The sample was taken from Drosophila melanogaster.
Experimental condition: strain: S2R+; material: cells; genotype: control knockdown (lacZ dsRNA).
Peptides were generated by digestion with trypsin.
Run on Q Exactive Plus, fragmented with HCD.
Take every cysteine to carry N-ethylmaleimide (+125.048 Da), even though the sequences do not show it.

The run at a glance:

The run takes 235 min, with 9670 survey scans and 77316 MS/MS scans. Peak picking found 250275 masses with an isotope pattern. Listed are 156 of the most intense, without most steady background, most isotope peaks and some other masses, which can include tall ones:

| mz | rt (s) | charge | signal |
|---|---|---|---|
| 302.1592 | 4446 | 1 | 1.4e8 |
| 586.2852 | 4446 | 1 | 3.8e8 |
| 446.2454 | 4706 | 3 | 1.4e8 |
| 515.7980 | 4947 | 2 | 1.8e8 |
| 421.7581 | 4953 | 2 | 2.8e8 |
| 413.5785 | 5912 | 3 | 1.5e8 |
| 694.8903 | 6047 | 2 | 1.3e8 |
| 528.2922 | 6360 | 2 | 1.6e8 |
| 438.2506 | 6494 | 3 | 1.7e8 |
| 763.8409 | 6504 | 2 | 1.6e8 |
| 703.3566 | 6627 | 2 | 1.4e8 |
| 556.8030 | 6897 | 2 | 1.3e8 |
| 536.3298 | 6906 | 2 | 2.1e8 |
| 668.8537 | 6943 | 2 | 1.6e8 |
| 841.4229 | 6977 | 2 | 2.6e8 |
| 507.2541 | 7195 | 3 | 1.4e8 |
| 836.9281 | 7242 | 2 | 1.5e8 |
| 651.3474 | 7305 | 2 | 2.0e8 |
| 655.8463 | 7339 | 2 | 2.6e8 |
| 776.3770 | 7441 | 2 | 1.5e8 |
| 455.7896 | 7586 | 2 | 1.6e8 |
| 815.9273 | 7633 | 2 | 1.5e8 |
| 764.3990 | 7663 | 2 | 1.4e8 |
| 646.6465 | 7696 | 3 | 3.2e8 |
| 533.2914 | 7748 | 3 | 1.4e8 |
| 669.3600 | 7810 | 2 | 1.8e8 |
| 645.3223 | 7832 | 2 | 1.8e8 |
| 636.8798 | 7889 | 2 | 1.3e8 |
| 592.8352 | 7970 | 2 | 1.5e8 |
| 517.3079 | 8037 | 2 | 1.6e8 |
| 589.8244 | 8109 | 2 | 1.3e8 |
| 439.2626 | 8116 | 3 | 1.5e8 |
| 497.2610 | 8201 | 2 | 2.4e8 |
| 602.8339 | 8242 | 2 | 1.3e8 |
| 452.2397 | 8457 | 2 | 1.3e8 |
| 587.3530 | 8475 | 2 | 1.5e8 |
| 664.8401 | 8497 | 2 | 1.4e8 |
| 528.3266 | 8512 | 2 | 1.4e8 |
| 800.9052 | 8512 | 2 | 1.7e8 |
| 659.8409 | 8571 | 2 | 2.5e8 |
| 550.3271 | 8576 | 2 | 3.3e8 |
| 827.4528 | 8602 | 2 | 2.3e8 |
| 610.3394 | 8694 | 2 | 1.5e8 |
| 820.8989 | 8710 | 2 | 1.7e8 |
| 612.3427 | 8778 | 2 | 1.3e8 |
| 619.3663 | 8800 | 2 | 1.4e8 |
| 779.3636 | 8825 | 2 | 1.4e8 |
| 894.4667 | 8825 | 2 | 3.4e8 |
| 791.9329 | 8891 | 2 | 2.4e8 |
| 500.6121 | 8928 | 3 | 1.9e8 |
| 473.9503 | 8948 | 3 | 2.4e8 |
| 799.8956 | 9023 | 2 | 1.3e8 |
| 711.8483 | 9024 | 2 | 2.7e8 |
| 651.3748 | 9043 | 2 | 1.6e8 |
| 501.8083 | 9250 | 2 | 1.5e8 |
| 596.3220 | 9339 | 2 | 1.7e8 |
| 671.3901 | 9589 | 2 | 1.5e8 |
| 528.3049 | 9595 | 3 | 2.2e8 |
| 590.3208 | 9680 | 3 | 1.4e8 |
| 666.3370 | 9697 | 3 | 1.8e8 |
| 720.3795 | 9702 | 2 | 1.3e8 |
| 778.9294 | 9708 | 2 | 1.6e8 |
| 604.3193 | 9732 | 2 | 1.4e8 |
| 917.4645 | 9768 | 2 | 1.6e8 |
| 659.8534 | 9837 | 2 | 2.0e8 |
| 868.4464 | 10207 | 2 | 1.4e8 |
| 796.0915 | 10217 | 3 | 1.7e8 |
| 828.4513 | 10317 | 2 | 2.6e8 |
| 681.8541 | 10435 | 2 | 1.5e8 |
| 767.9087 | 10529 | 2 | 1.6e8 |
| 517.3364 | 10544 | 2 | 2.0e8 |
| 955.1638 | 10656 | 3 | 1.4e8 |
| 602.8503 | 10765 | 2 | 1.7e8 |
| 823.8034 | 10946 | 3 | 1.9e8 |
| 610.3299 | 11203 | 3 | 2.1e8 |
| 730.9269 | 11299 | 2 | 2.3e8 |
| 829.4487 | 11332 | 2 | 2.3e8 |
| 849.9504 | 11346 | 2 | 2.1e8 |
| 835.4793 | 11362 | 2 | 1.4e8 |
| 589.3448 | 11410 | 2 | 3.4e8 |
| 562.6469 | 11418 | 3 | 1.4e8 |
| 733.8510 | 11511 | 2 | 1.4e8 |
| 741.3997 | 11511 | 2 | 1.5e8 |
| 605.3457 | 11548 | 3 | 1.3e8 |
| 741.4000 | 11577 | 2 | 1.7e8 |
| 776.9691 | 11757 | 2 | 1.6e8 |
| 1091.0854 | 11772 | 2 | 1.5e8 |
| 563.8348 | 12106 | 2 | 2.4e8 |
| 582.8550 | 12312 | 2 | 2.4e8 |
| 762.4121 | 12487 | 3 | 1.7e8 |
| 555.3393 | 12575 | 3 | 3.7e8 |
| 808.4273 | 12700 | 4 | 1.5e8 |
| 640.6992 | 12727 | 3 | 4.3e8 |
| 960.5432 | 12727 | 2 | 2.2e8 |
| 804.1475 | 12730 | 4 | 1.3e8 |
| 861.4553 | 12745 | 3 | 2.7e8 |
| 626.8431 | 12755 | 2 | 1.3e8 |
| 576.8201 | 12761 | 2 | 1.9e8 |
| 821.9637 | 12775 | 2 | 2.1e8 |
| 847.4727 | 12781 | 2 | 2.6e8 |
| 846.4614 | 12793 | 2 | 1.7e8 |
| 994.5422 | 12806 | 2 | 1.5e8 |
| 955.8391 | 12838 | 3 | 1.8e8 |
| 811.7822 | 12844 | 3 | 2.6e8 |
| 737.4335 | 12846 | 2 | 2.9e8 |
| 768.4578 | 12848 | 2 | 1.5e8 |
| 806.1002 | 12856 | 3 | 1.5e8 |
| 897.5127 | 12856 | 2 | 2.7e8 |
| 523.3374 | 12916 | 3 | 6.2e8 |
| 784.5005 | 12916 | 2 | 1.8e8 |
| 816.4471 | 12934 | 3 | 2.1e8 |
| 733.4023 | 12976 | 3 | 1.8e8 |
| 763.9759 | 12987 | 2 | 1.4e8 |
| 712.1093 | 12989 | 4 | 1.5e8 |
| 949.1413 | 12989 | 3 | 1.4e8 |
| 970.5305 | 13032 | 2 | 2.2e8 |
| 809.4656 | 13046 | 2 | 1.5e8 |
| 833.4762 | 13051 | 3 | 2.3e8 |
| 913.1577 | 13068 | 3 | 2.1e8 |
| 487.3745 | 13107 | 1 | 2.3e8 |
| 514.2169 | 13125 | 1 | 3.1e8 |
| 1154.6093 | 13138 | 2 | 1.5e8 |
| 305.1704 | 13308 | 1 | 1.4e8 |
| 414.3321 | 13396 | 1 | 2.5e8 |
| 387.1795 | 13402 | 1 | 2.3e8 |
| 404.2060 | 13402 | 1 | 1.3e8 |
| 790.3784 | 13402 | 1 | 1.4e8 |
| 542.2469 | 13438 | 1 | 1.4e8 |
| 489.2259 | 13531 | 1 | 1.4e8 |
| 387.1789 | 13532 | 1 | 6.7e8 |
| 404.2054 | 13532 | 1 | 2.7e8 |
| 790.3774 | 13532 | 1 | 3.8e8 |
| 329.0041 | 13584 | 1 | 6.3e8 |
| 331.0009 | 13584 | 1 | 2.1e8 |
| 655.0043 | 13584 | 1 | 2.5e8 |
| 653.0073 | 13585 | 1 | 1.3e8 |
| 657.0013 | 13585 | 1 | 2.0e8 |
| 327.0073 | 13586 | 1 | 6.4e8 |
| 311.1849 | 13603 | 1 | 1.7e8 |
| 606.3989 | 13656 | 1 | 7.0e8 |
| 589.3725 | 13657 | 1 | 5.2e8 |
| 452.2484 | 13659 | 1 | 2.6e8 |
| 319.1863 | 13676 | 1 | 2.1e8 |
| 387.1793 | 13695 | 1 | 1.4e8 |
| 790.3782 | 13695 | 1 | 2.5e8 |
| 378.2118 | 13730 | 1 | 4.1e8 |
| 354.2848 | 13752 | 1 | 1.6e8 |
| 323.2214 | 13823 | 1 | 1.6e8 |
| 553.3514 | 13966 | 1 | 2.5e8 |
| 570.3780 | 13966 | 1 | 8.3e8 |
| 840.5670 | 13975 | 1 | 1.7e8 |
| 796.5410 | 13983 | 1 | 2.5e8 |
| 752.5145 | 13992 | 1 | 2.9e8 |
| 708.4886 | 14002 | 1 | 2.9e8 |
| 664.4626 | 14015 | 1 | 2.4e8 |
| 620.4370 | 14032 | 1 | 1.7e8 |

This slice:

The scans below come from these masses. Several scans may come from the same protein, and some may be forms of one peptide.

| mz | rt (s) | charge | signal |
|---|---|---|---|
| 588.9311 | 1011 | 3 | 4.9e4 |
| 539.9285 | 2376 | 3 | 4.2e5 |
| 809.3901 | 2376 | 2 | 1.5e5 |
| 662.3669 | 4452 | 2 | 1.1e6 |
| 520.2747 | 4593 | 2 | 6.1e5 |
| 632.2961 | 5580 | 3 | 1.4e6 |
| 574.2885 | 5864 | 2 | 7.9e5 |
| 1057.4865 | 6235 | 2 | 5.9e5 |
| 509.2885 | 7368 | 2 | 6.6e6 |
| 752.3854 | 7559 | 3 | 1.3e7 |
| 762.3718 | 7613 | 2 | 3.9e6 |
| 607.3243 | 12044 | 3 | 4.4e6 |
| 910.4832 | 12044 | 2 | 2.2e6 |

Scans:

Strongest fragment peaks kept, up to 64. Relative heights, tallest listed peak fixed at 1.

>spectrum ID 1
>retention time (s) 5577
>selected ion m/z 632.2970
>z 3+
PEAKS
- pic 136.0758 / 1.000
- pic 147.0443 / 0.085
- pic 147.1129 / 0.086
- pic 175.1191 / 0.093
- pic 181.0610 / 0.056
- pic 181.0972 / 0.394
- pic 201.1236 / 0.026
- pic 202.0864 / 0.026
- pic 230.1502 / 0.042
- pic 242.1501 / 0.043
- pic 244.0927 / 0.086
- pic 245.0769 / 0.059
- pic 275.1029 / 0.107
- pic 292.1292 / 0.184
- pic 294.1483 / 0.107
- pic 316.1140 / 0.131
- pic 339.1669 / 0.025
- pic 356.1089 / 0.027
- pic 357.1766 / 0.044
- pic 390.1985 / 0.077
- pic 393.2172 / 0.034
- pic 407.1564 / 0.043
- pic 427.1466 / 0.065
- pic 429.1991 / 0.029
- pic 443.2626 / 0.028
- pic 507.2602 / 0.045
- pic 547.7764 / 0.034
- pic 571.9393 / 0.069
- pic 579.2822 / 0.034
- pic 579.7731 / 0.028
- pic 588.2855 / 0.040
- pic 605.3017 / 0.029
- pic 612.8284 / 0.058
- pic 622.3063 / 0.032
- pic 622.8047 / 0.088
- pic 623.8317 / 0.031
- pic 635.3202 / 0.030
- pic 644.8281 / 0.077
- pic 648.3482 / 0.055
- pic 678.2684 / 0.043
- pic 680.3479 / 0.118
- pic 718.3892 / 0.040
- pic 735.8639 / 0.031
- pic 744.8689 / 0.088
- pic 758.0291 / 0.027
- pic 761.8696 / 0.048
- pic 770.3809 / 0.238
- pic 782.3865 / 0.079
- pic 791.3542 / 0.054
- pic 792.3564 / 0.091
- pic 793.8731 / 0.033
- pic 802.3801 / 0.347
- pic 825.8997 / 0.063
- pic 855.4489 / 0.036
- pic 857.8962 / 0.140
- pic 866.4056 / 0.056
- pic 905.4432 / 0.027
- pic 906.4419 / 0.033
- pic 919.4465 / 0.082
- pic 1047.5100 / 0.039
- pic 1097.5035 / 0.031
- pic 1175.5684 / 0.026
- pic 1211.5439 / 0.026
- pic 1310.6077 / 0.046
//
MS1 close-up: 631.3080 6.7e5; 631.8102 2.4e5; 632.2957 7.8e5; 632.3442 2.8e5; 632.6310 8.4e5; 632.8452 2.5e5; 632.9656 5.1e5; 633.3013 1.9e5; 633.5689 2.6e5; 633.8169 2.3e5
Rank 1: YQDEALQQHFQNVM(ox)K - almost certain
Labelled peaks:
147.1129,y1
294.1483,y2
393.2172,y3
507.2602,y4
635.3202,y5
782.3865,y6
919.4465,y7
1047.5100,y8
1175.5684,y9
588.2855,y9^2
644.8281,y10^2
680.3479,y11^2
744.8689,y12^2
802.3801,y13^2
866.4056,y14^2
292.1292,b2
407.1564,b3
230.1502,y2-64
443.2626,y4-64
718.3892,y6-64
855.4489,y7-64
579.7731,y9-17^2
612.8284,y10-64^2
648.3482,y11-64^2
735.8639,y12-18^2
770.3809,y13-64^2
793.8731,y13-17^2
857.8962,y14-17^2
275.1029,b2-17
242.1501,internal-LQ
244.0927,internal-QD
245.0769,internal-DE
316.1140,internal-DEA
429.1991,internal-DEAL
136.0758,imm(Y)

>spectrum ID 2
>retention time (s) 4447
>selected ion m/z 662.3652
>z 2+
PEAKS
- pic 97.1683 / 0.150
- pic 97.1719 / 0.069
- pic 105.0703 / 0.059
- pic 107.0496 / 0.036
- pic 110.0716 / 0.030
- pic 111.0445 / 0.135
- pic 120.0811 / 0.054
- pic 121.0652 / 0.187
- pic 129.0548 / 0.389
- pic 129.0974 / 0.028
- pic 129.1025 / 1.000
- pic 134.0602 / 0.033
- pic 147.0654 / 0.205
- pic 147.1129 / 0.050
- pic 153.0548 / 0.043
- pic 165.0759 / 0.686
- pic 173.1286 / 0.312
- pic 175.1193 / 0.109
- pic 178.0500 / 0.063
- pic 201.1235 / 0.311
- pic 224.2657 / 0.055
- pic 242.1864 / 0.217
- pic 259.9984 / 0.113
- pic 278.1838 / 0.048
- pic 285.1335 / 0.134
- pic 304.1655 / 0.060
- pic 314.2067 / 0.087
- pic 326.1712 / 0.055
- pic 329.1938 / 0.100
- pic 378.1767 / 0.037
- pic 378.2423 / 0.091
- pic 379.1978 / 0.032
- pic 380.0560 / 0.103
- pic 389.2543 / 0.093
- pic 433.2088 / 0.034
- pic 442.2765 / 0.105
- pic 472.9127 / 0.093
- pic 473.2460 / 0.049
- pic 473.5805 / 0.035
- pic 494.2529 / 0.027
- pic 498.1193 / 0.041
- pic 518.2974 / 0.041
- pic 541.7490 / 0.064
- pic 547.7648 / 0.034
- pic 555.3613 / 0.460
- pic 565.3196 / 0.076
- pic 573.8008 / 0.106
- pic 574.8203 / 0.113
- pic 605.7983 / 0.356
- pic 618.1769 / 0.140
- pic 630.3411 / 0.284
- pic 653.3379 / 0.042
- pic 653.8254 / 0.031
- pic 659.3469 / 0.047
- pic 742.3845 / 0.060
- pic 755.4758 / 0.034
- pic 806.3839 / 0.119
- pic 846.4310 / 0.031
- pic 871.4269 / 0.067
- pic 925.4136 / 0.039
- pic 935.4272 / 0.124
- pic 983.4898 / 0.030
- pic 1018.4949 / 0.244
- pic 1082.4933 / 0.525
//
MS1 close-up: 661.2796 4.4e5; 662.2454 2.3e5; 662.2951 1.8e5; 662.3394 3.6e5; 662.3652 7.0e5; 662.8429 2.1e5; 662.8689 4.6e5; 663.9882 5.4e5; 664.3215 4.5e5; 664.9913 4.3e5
Rank 1: unidentified
Some peaks fit a peptide that may have been co-isolated: IKFEM(ox)EQNLR, 2+, precursor 662.34. Ions: y1 175.1193, b2 242.1864, b3 389.2543, b4 518.2974, y5 659.3469, y6 806.3839, y7 935.4272, y8 1082.4933

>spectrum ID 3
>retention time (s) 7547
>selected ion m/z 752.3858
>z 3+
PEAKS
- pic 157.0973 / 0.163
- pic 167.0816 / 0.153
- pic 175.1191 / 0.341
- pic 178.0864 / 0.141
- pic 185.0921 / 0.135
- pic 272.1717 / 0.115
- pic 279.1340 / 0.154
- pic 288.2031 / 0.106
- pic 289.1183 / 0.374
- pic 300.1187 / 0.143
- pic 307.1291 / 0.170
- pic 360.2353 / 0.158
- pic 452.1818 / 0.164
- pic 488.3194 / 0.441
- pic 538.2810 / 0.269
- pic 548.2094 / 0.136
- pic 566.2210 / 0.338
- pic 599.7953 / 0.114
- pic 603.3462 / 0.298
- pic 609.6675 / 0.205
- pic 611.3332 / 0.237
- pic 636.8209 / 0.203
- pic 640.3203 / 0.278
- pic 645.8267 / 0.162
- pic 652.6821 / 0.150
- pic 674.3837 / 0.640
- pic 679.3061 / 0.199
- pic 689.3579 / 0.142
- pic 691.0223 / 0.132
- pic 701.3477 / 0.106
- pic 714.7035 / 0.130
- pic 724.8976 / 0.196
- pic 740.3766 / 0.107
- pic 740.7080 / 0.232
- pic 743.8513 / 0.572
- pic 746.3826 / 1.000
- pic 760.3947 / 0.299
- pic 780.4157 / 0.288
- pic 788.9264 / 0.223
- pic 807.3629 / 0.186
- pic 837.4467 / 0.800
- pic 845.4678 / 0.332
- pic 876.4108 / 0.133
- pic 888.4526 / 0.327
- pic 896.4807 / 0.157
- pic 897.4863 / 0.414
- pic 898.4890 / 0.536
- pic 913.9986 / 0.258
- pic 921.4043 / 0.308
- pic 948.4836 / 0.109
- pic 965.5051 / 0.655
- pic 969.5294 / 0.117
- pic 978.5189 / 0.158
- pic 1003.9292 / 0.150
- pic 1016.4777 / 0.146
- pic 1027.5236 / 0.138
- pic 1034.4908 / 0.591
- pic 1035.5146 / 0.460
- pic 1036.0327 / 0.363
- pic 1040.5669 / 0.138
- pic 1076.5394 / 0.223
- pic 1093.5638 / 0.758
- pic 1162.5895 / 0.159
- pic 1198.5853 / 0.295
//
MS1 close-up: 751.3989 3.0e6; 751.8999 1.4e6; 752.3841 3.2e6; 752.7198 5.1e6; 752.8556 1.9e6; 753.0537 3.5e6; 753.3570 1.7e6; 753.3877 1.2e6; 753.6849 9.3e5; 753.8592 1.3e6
Rank 1: unassigned

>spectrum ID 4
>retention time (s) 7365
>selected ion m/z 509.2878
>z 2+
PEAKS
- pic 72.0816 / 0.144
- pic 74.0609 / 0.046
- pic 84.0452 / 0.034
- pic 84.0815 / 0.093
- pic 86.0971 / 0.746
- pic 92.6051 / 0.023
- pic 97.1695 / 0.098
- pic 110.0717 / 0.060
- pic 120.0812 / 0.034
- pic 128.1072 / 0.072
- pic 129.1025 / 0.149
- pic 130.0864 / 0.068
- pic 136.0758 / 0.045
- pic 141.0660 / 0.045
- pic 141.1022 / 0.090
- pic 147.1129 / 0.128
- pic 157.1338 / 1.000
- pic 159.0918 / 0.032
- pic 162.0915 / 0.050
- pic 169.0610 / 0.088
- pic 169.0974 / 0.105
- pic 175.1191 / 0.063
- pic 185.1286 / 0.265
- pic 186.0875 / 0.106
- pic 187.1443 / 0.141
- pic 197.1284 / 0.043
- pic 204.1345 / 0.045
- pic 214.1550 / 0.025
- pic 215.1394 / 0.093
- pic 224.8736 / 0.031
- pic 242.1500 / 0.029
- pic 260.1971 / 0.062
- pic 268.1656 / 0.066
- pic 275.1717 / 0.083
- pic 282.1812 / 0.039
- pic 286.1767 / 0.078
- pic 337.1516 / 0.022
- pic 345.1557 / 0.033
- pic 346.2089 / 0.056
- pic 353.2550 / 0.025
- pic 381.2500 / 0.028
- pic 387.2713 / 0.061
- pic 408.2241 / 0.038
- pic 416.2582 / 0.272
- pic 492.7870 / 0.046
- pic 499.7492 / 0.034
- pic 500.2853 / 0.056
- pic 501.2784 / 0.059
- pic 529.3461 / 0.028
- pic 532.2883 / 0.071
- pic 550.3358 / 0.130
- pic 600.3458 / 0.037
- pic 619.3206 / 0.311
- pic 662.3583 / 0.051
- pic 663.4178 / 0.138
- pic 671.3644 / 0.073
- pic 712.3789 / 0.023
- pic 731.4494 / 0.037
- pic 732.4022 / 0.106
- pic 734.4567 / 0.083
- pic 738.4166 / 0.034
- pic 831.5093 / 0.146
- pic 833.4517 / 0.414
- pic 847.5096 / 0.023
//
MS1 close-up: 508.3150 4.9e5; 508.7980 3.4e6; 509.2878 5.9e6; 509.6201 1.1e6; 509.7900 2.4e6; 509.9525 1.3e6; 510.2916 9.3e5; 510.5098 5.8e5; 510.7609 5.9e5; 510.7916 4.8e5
Rank 1: AITISWAAGK - almost certain
Labelled peaks:
147.1129,y1
204.1345,y2
275.1717,y3
346.2089,y4
532.2883,y5
619.3206,y6
732.4022,y7
833.4517,y8
185.1286,b2
286.1767,b3
129.1025,y1-18
130.0864,y1-17
408.2241,y8-18^2
268.1656,b3-18
381.2500,b4-18
157.1338,a2
500.2853,precursor-18^2
187.1443,internal-IT-28
197.1284,internal-IT-18
215.1394,internal-IT
345.1557,internal-SWA
74.0609,imm(T)
84.0815,imm(K-17)
86.0971,imm(L/I)
159.0918,imm(W)
Likely also present: ANPALYVLR, 2+, precursor 508.80. Ions: y1 175.1191, b2 186.0875, y3 387.2713, y4 550.3358, y5 663.4178, y6 734.4567, y7 831.5093

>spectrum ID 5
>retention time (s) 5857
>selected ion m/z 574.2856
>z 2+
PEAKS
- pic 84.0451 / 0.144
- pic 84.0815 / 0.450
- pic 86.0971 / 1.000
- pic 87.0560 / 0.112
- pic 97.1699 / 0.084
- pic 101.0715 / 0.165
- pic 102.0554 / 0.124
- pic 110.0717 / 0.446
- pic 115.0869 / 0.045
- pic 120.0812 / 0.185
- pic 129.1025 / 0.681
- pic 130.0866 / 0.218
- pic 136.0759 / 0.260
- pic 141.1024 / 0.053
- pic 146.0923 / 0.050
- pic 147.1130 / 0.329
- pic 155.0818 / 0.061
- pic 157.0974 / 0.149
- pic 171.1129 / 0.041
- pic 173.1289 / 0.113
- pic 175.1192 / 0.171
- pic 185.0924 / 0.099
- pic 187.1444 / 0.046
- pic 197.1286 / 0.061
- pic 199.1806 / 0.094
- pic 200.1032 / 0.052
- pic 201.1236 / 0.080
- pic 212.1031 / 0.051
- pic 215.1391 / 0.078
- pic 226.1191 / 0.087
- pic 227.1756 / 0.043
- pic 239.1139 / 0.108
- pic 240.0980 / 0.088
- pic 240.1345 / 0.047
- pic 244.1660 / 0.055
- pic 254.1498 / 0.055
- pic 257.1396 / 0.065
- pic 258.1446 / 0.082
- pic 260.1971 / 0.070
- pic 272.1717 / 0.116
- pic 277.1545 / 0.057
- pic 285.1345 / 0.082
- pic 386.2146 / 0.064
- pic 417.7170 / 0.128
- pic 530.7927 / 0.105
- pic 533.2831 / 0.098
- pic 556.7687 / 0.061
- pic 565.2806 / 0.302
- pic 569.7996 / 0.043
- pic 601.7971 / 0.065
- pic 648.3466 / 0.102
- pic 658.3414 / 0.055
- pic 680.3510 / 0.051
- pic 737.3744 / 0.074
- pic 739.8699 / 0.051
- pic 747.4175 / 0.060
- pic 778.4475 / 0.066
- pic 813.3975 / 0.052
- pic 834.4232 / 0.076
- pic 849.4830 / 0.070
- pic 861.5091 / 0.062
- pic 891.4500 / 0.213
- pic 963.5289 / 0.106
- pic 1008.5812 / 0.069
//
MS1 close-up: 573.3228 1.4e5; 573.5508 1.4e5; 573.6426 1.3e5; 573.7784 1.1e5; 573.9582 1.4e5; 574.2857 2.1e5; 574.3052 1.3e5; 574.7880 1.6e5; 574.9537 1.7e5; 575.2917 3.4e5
Rank 1: QQGPGFFNPR - almost certain
Labelled peaks:
175.1192,y1
272.1717,y2
386.2146,y3
533.2831,y4
680.3510,y5
737.3744,y6
834.4232,y7
417.7170,y7^2
891.4500,y8
239.1139,b2-18
240.0980,b2-17
101.0715,a1
565.2806,precursor-18^2
212.1031,internal-GPG
84.0451,imm(Q-17)
87.0560,imm(N)
120.0812,imm(F)

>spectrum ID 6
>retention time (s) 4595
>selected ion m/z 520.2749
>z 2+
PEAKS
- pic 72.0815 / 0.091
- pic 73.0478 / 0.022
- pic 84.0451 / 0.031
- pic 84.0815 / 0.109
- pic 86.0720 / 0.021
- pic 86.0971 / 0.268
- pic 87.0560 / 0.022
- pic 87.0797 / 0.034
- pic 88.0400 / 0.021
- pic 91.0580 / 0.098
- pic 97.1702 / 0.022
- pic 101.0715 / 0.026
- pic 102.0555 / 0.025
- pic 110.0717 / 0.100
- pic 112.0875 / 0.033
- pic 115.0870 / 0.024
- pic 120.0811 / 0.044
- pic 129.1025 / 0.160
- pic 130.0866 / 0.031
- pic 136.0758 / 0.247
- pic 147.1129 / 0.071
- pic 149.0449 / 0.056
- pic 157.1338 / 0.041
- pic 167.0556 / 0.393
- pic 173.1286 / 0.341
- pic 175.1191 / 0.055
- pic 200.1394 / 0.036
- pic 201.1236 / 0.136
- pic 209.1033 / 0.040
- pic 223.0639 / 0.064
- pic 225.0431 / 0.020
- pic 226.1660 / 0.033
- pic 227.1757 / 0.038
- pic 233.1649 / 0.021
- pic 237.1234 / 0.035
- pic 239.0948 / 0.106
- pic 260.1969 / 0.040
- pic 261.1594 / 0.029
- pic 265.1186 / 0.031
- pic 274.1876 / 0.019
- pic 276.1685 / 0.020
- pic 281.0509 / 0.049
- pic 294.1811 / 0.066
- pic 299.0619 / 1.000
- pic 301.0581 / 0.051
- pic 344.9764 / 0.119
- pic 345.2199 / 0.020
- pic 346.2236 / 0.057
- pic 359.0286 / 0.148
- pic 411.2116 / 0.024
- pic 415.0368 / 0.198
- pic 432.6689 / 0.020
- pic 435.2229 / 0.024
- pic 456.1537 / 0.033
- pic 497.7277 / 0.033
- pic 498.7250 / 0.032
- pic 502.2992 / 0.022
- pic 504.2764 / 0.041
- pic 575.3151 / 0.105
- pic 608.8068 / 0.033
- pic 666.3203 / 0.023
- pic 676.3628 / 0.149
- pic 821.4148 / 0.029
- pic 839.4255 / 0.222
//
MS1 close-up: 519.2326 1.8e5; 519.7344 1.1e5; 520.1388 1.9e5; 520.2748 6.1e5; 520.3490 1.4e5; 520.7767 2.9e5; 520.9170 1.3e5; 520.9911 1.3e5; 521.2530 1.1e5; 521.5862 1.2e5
Rank 1: SLYTAEVTR - almost certain
Labelled peaks:
175.1191,y1
276.1685,y2
504.2764,y4
575.3151,y5
676.3628,y6
839.4255,y7
201.1236,b2
821.4148,y7-18
411.2116,y7-18^2
173.1286,a2
72.0815,imm(V)
84.0451,imm(E-18)
86.0971,imm(L/I)
102.0555,imm(E)
112.0875,imm(R-17)
136.0758,imm(Y)

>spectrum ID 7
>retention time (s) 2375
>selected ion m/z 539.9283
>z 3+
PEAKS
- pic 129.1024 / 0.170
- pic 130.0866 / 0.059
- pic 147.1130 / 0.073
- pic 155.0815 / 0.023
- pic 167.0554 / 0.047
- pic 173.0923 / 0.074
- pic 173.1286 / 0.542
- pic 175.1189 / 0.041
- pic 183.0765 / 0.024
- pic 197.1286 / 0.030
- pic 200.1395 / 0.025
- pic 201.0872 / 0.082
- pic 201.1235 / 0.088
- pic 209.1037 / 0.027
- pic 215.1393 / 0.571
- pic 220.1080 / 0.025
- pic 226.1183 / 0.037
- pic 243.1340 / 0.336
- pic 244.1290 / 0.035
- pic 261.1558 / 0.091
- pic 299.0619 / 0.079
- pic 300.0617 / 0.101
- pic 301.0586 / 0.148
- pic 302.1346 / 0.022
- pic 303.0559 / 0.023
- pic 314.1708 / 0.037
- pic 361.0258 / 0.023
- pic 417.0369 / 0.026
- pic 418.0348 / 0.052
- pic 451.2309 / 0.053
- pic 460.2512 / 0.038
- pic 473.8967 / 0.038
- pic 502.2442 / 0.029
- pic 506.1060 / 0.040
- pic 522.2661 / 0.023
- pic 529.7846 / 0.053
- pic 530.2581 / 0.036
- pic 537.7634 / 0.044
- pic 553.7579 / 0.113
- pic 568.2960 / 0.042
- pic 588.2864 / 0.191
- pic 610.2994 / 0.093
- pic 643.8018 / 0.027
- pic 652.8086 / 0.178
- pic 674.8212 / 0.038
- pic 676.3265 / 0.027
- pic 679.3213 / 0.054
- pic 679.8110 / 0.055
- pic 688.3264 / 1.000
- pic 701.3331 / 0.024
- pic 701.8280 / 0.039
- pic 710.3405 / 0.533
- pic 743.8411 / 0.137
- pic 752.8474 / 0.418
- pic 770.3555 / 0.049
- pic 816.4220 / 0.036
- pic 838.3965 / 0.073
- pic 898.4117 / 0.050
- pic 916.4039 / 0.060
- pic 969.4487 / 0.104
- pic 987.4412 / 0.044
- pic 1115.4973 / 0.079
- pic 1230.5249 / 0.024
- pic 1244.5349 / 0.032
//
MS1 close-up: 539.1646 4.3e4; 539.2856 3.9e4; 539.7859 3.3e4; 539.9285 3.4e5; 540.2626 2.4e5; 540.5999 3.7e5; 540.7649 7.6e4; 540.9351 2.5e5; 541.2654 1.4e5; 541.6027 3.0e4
Rank 1: LEAETAEREEAQNK - almost certain
Labelled peaks:
147.1130,y1
261.1558,y2
460.2512,y4
502.2442,y8^2
537.7634,y9^2
588.2864,y10^2
652.8086,y11^2
688.3264,y12^2
752.8474,y13^2
243.1340,b2
314.1708,b3
679.3213,b12^2
129.1024,y1-18
130.0866,y1-17
244.1290,y2-17
643.8018,y11-18^2
679.8110,y12-17^2
743.8411,y13-18^2
215.1393,a2
155.0815,internal-TA-18
173.0923,internal-TA
183.0765,internal-EA-18
201.0872,internal-EA
302.1346,internal-AET

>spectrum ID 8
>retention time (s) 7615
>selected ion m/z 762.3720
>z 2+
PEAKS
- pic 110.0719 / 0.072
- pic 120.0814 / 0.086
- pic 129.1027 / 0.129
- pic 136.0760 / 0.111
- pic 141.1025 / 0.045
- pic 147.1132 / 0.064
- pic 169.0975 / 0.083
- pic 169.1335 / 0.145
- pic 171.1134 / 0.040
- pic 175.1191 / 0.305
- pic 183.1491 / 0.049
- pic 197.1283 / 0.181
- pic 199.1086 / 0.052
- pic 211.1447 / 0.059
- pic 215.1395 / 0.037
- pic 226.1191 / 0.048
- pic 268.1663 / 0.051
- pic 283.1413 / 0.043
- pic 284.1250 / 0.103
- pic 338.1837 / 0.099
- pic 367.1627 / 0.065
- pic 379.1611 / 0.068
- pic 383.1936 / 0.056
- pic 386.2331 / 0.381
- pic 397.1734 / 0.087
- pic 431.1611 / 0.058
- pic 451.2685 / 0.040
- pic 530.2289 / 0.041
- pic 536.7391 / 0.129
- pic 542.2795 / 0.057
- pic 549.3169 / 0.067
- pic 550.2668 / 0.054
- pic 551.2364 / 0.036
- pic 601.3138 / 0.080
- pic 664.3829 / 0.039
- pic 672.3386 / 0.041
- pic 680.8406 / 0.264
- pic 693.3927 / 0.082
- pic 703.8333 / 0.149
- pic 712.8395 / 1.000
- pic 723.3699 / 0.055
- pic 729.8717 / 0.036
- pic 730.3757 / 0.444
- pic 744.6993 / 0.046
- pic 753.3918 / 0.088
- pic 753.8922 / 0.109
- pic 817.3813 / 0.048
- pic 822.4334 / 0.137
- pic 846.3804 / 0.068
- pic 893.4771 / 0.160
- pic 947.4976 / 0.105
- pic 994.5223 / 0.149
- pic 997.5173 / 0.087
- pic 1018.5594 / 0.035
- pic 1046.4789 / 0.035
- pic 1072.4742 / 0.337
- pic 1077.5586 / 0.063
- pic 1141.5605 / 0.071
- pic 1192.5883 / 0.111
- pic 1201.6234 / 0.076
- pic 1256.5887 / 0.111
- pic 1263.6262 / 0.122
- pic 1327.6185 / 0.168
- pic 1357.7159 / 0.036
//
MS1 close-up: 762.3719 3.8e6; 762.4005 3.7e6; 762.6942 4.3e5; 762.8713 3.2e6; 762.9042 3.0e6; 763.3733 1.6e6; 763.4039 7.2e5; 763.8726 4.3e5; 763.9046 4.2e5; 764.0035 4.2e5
Rank 1: VPADM(ox)TAEELIYR - almost certain
Labelled peaks:
175.1191,y1
338.1837,y2
451.2685,y3
693.3927,y5
822.4334,y6
893.4771,y7
994.5223,y8
1141.5605,y9
1256.5887,y10
1327.6185,y11
712.8395,y12^2
197.1283,b2
268.1663,b3
383.1936,b4
530.2289,b5
1077.5586,y9-64
1192.5883,y10-64
1263.6262,y11-64
680.8406,y12-64^2
703.8333,y12-18^2
169.1335,a2
730.3757,precursor-64^2
141.1025,internal-PA-28
169.0975,internal-PA
284.1250,internal-PAD
431.1611,internal-PADM(ox)
136.0760,imm(Y)

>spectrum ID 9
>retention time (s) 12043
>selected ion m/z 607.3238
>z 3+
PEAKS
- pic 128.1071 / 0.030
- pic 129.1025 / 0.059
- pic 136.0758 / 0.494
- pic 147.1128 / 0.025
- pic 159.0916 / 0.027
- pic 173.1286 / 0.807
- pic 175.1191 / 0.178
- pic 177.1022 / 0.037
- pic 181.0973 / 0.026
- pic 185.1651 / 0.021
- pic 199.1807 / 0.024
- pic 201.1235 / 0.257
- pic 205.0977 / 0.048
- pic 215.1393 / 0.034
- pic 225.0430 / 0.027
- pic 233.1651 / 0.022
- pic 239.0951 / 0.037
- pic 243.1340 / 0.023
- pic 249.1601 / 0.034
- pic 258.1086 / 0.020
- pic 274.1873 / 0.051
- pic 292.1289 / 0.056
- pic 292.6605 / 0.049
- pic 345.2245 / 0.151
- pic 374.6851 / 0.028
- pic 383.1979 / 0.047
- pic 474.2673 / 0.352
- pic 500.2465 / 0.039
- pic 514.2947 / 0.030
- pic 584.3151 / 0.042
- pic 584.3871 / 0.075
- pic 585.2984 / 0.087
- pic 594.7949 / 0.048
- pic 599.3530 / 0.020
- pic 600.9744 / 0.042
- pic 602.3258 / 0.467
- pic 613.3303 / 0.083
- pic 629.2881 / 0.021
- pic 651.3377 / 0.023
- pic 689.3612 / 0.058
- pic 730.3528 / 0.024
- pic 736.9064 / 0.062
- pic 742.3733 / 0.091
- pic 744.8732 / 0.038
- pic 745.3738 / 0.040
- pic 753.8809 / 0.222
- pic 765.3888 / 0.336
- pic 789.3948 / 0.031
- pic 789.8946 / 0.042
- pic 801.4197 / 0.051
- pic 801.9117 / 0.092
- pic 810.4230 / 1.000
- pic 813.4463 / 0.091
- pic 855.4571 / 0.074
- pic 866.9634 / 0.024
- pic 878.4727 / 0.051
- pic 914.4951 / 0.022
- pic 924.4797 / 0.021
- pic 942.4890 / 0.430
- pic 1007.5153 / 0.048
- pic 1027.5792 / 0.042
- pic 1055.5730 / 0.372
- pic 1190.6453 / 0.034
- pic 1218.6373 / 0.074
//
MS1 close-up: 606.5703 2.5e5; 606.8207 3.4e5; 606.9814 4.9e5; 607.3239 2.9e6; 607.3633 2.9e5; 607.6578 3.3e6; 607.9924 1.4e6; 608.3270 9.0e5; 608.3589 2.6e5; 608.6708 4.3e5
Rank 1: SLIERVDELYQEAVR - almost certain
Labelled peaks:
175.1191,y1
274.1873,y2
345.2245,y3
474.2673,y4
602.3258,y5
765.3888,y6
383.1979,y6^2
878.4727,y7
1007.5153,y8
689.3612,y11^2
753.8809,y12^2
810.4230,y13^2
866.9634,y14^2
201.1235,b2
599.3530,b5
813.4463,b7
942.4890,b8
1055.5730,b9
1218.6373,b10
584.3151,y5-18
585.2984,y5-17
292.6605,y5-18^2
374.6851,y6-17^2
744.8732,y12-18^2
745.3738,y12-17^2
801.4197,y13-18^2
801.9117,y13-17^2
924.4797,b8-18
173.1286,a2
914.4951,a8
1027.5792,a9
1190.6453,a10
215.1393,internal-IE-28
243.1340,internal-IE
258.1086,internal-QE
292.1289,internal-YQ
500.2465,internal-ERVD
136.0758,imm(Y)

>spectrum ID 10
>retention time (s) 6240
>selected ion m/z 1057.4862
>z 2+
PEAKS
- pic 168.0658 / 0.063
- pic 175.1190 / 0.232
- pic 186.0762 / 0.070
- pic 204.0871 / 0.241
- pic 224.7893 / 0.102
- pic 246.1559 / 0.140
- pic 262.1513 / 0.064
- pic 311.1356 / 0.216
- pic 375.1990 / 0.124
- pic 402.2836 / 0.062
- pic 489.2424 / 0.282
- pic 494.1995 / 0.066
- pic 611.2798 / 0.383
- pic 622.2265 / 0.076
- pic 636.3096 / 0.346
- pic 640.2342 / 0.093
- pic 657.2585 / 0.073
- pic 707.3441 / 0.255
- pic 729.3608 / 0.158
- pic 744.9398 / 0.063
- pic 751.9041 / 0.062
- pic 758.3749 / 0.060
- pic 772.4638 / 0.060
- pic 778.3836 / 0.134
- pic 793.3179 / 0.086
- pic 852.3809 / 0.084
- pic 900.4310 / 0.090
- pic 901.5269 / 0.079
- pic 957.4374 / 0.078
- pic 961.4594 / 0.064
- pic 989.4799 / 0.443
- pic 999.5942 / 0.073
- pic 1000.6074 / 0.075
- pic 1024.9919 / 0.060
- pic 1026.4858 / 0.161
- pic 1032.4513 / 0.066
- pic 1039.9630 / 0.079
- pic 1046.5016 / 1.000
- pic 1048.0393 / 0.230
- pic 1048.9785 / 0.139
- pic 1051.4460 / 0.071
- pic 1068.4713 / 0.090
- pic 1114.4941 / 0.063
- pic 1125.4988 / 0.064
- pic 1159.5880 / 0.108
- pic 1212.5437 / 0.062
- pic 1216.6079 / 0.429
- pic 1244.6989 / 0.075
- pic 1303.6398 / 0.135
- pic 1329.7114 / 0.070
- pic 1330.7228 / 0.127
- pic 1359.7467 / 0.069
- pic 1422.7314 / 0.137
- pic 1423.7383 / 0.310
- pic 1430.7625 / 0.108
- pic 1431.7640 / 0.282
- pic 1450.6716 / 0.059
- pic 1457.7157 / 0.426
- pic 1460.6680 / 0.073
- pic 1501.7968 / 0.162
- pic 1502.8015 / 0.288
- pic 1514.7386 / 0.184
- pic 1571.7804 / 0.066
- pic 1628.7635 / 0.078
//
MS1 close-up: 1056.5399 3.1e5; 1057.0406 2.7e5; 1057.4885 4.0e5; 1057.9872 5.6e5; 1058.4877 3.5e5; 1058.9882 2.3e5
Rank 1: AENGGGGGGPGSGLGPNAAFNEAR - almost certain
Labelled peaks:
175.1190,y1
246.1559,y2
375.1990,y3
489.2424,y4
636.3096,y5
707.3441,y6
778.3836,y7
989.4799,y9
1046.5016,y10
1159.5880,y11
1216.6079,y12
1303.6398,y13
1457.7157,y15
729.3608,y15^2
1514.7386,y16
900.4310,y21^2
657.2585,b9
1068.4713,b14
1125.4988,b15
640.2342,b9-17
793.3179,b11-18
1051.4460,b14-17
1048.9785,precursor-17^2

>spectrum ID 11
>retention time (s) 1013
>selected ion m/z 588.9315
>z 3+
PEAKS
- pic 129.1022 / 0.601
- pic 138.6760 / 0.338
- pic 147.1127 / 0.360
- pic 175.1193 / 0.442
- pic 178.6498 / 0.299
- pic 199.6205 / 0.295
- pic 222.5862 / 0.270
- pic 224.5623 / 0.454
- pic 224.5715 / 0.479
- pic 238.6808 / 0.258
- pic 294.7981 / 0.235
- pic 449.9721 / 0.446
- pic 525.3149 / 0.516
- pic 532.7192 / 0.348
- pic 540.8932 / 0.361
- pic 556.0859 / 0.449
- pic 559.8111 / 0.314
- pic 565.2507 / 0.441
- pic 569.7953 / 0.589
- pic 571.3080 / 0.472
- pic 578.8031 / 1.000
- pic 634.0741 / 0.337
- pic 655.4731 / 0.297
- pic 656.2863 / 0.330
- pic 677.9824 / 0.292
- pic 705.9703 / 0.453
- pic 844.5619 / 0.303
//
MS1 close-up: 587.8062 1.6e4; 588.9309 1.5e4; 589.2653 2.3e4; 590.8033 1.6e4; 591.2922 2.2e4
Rank 1: no peptide assigned

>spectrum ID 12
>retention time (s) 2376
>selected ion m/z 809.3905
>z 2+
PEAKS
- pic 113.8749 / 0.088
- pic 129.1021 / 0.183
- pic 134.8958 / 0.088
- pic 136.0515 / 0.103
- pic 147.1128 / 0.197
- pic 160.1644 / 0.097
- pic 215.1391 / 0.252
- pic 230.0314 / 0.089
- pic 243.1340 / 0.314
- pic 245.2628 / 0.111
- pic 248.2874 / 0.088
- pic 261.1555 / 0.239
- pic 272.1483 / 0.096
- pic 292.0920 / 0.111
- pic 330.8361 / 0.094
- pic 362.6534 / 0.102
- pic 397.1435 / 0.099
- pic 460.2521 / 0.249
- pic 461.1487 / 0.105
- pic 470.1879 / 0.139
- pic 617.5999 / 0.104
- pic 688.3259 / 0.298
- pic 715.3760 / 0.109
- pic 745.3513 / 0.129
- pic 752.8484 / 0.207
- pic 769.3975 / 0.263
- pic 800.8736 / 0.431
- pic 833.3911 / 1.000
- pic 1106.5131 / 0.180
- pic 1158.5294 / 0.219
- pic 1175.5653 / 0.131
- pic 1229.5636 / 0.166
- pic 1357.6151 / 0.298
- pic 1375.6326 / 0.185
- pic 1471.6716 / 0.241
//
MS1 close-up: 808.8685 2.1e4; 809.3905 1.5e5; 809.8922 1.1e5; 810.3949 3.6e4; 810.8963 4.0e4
Same neutral mass as scan 7, in a different charge state and at about the same time. Recurring here: scan 7's b2, y1, y2, y4, y12^2 and y13^2.
Rank 1: LEAETAEREEAQNK - almost certain
Labelled peaks:
147.1128,y1
261.1555,y2
460.2521,y4
1175.5653,y10
1375.6326,y12
688.3259,y12^2
752.8484,y13^2
243.1340,b2
1158.5294,b10
1229.5636,b11
1357.6151,b12
1471.6716,b13
129.1021,y1-18
215.1391,a2
800.8736,precursor-17^2

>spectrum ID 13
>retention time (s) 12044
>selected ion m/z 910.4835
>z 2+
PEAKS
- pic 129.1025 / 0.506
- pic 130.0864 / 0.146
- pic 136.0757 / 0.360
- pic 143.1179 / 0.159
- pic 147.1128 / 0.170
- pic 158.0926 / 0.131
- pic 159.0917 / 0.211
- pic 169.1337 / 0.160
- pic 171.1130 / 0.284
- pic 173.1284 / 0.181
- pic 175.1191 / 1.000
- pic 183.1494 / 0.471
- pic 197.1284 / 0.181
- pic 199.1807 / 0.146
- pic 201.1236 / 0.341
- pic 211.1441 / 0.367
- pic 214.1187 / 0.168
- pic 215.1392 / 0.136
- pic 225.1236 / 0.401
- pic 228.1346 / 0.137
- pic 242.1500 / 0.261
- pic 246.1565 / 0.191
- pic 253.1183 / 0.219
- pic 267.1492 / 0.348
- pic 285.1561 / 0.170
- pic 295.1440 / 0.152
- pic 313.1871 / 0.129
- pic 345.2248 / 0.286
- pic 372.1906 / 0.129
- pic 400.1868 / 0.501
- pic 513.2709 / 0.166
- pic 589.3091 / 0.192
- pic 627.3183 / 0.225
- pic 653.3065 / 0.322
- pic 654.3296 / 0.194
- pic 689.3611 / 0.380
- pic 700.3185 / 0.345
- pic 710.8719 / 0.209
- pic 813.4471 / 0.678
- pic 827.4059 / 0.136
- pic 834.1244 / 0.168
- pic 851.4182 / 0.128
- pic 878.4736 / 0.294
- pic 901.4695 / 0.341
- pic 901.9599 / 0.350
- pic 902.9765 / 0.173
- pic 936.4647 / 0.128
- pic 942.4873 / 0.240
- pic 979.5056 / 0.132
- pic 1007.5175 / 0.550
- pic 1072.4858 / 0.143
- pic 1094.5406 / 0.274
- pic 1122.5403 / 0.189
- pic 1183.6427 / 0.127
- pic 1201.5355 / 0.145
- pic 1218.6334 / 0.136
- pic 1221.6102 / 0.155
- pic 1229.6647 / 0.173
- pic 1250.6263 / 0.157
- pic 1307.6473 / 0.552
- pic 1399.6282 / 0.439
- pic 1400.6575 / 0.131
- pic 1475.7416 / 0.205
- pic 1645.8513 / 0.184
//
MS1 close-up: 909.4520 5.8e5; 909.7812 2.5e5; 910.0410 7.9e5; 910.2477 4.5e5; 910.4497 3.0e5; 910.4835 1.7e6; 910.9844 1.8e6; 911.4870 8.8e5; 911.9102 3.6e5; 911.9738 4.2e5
Same neutral mass as scan 9, at another charge and at about the same time. Recurring here: that scan's b7, b8, b10, y1, y3, y7, y8 and y11^2.
Rank 1: SLIERVDELYQEAVR - almost certain
Labelled peaks:
175.1191,y1
345.2248,y3
878.4736,y7
1007.5175,y8
1122.5403,y9
1221.6102,y10
689.3611,y11^2
201.1236,b2
813.4471,b7
942.4873,b8
1218.6334,b10
1475.7416,b12
1645.8513,b14
158.0926,y1-17
173.1284,a2
901.4695,precursor-18^2
901.9599,precursor-17^2
136.0757,imm(Y)

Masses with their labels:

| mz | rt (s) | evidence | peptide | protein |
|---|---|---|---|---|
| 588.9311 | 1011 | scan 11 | unknown | - |
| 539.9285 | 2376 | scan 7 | LEAETAEREEAQNK | mud |
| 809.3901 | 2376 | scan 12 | LEAETAEREEAQNK | mud |
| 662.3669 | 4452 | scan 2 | unknown | - |
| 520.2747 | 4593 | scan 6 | SLYTAEVTR | mud |
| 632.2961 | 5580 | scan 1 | YQDEALQQHFQNVM(ox)K | Isha |
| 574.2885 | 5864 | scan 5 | QQGPGFFNPR | Isha |
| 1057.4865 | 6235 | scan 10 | AENGGGGGGPGSGLGPNAAFNEAR | Isha |
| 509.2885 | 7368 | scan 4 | AITISWAAGK | Isha |
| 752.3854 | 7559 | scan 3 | unknown | - |
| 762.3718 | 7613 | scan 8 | VPADM(ox)TAEELIYR | mud |
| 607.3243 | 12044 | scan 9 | SLIERVDELYQEAVR | eIF3h |
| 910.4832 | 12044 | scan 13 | SLIERVDELYQEAVR | eIF3h |

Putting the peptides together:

- Scans 1, 4, 5 and 10: 4 peptides of Insulator su(Hw) mRNA adaptor, isoform B (Isha, A8DYK5). These scans cover residues 334-348, 556-565, 857-880 and 1005-1014 of its 1306 residues.
- Scans 6, 7, 8 and 12: 3 peptides of Mushroom body defect, isoform H (mud, Q8IR55). These scans cover residues 1721-1734, 1888-1896 and 2021-2033 of its 2567 residues.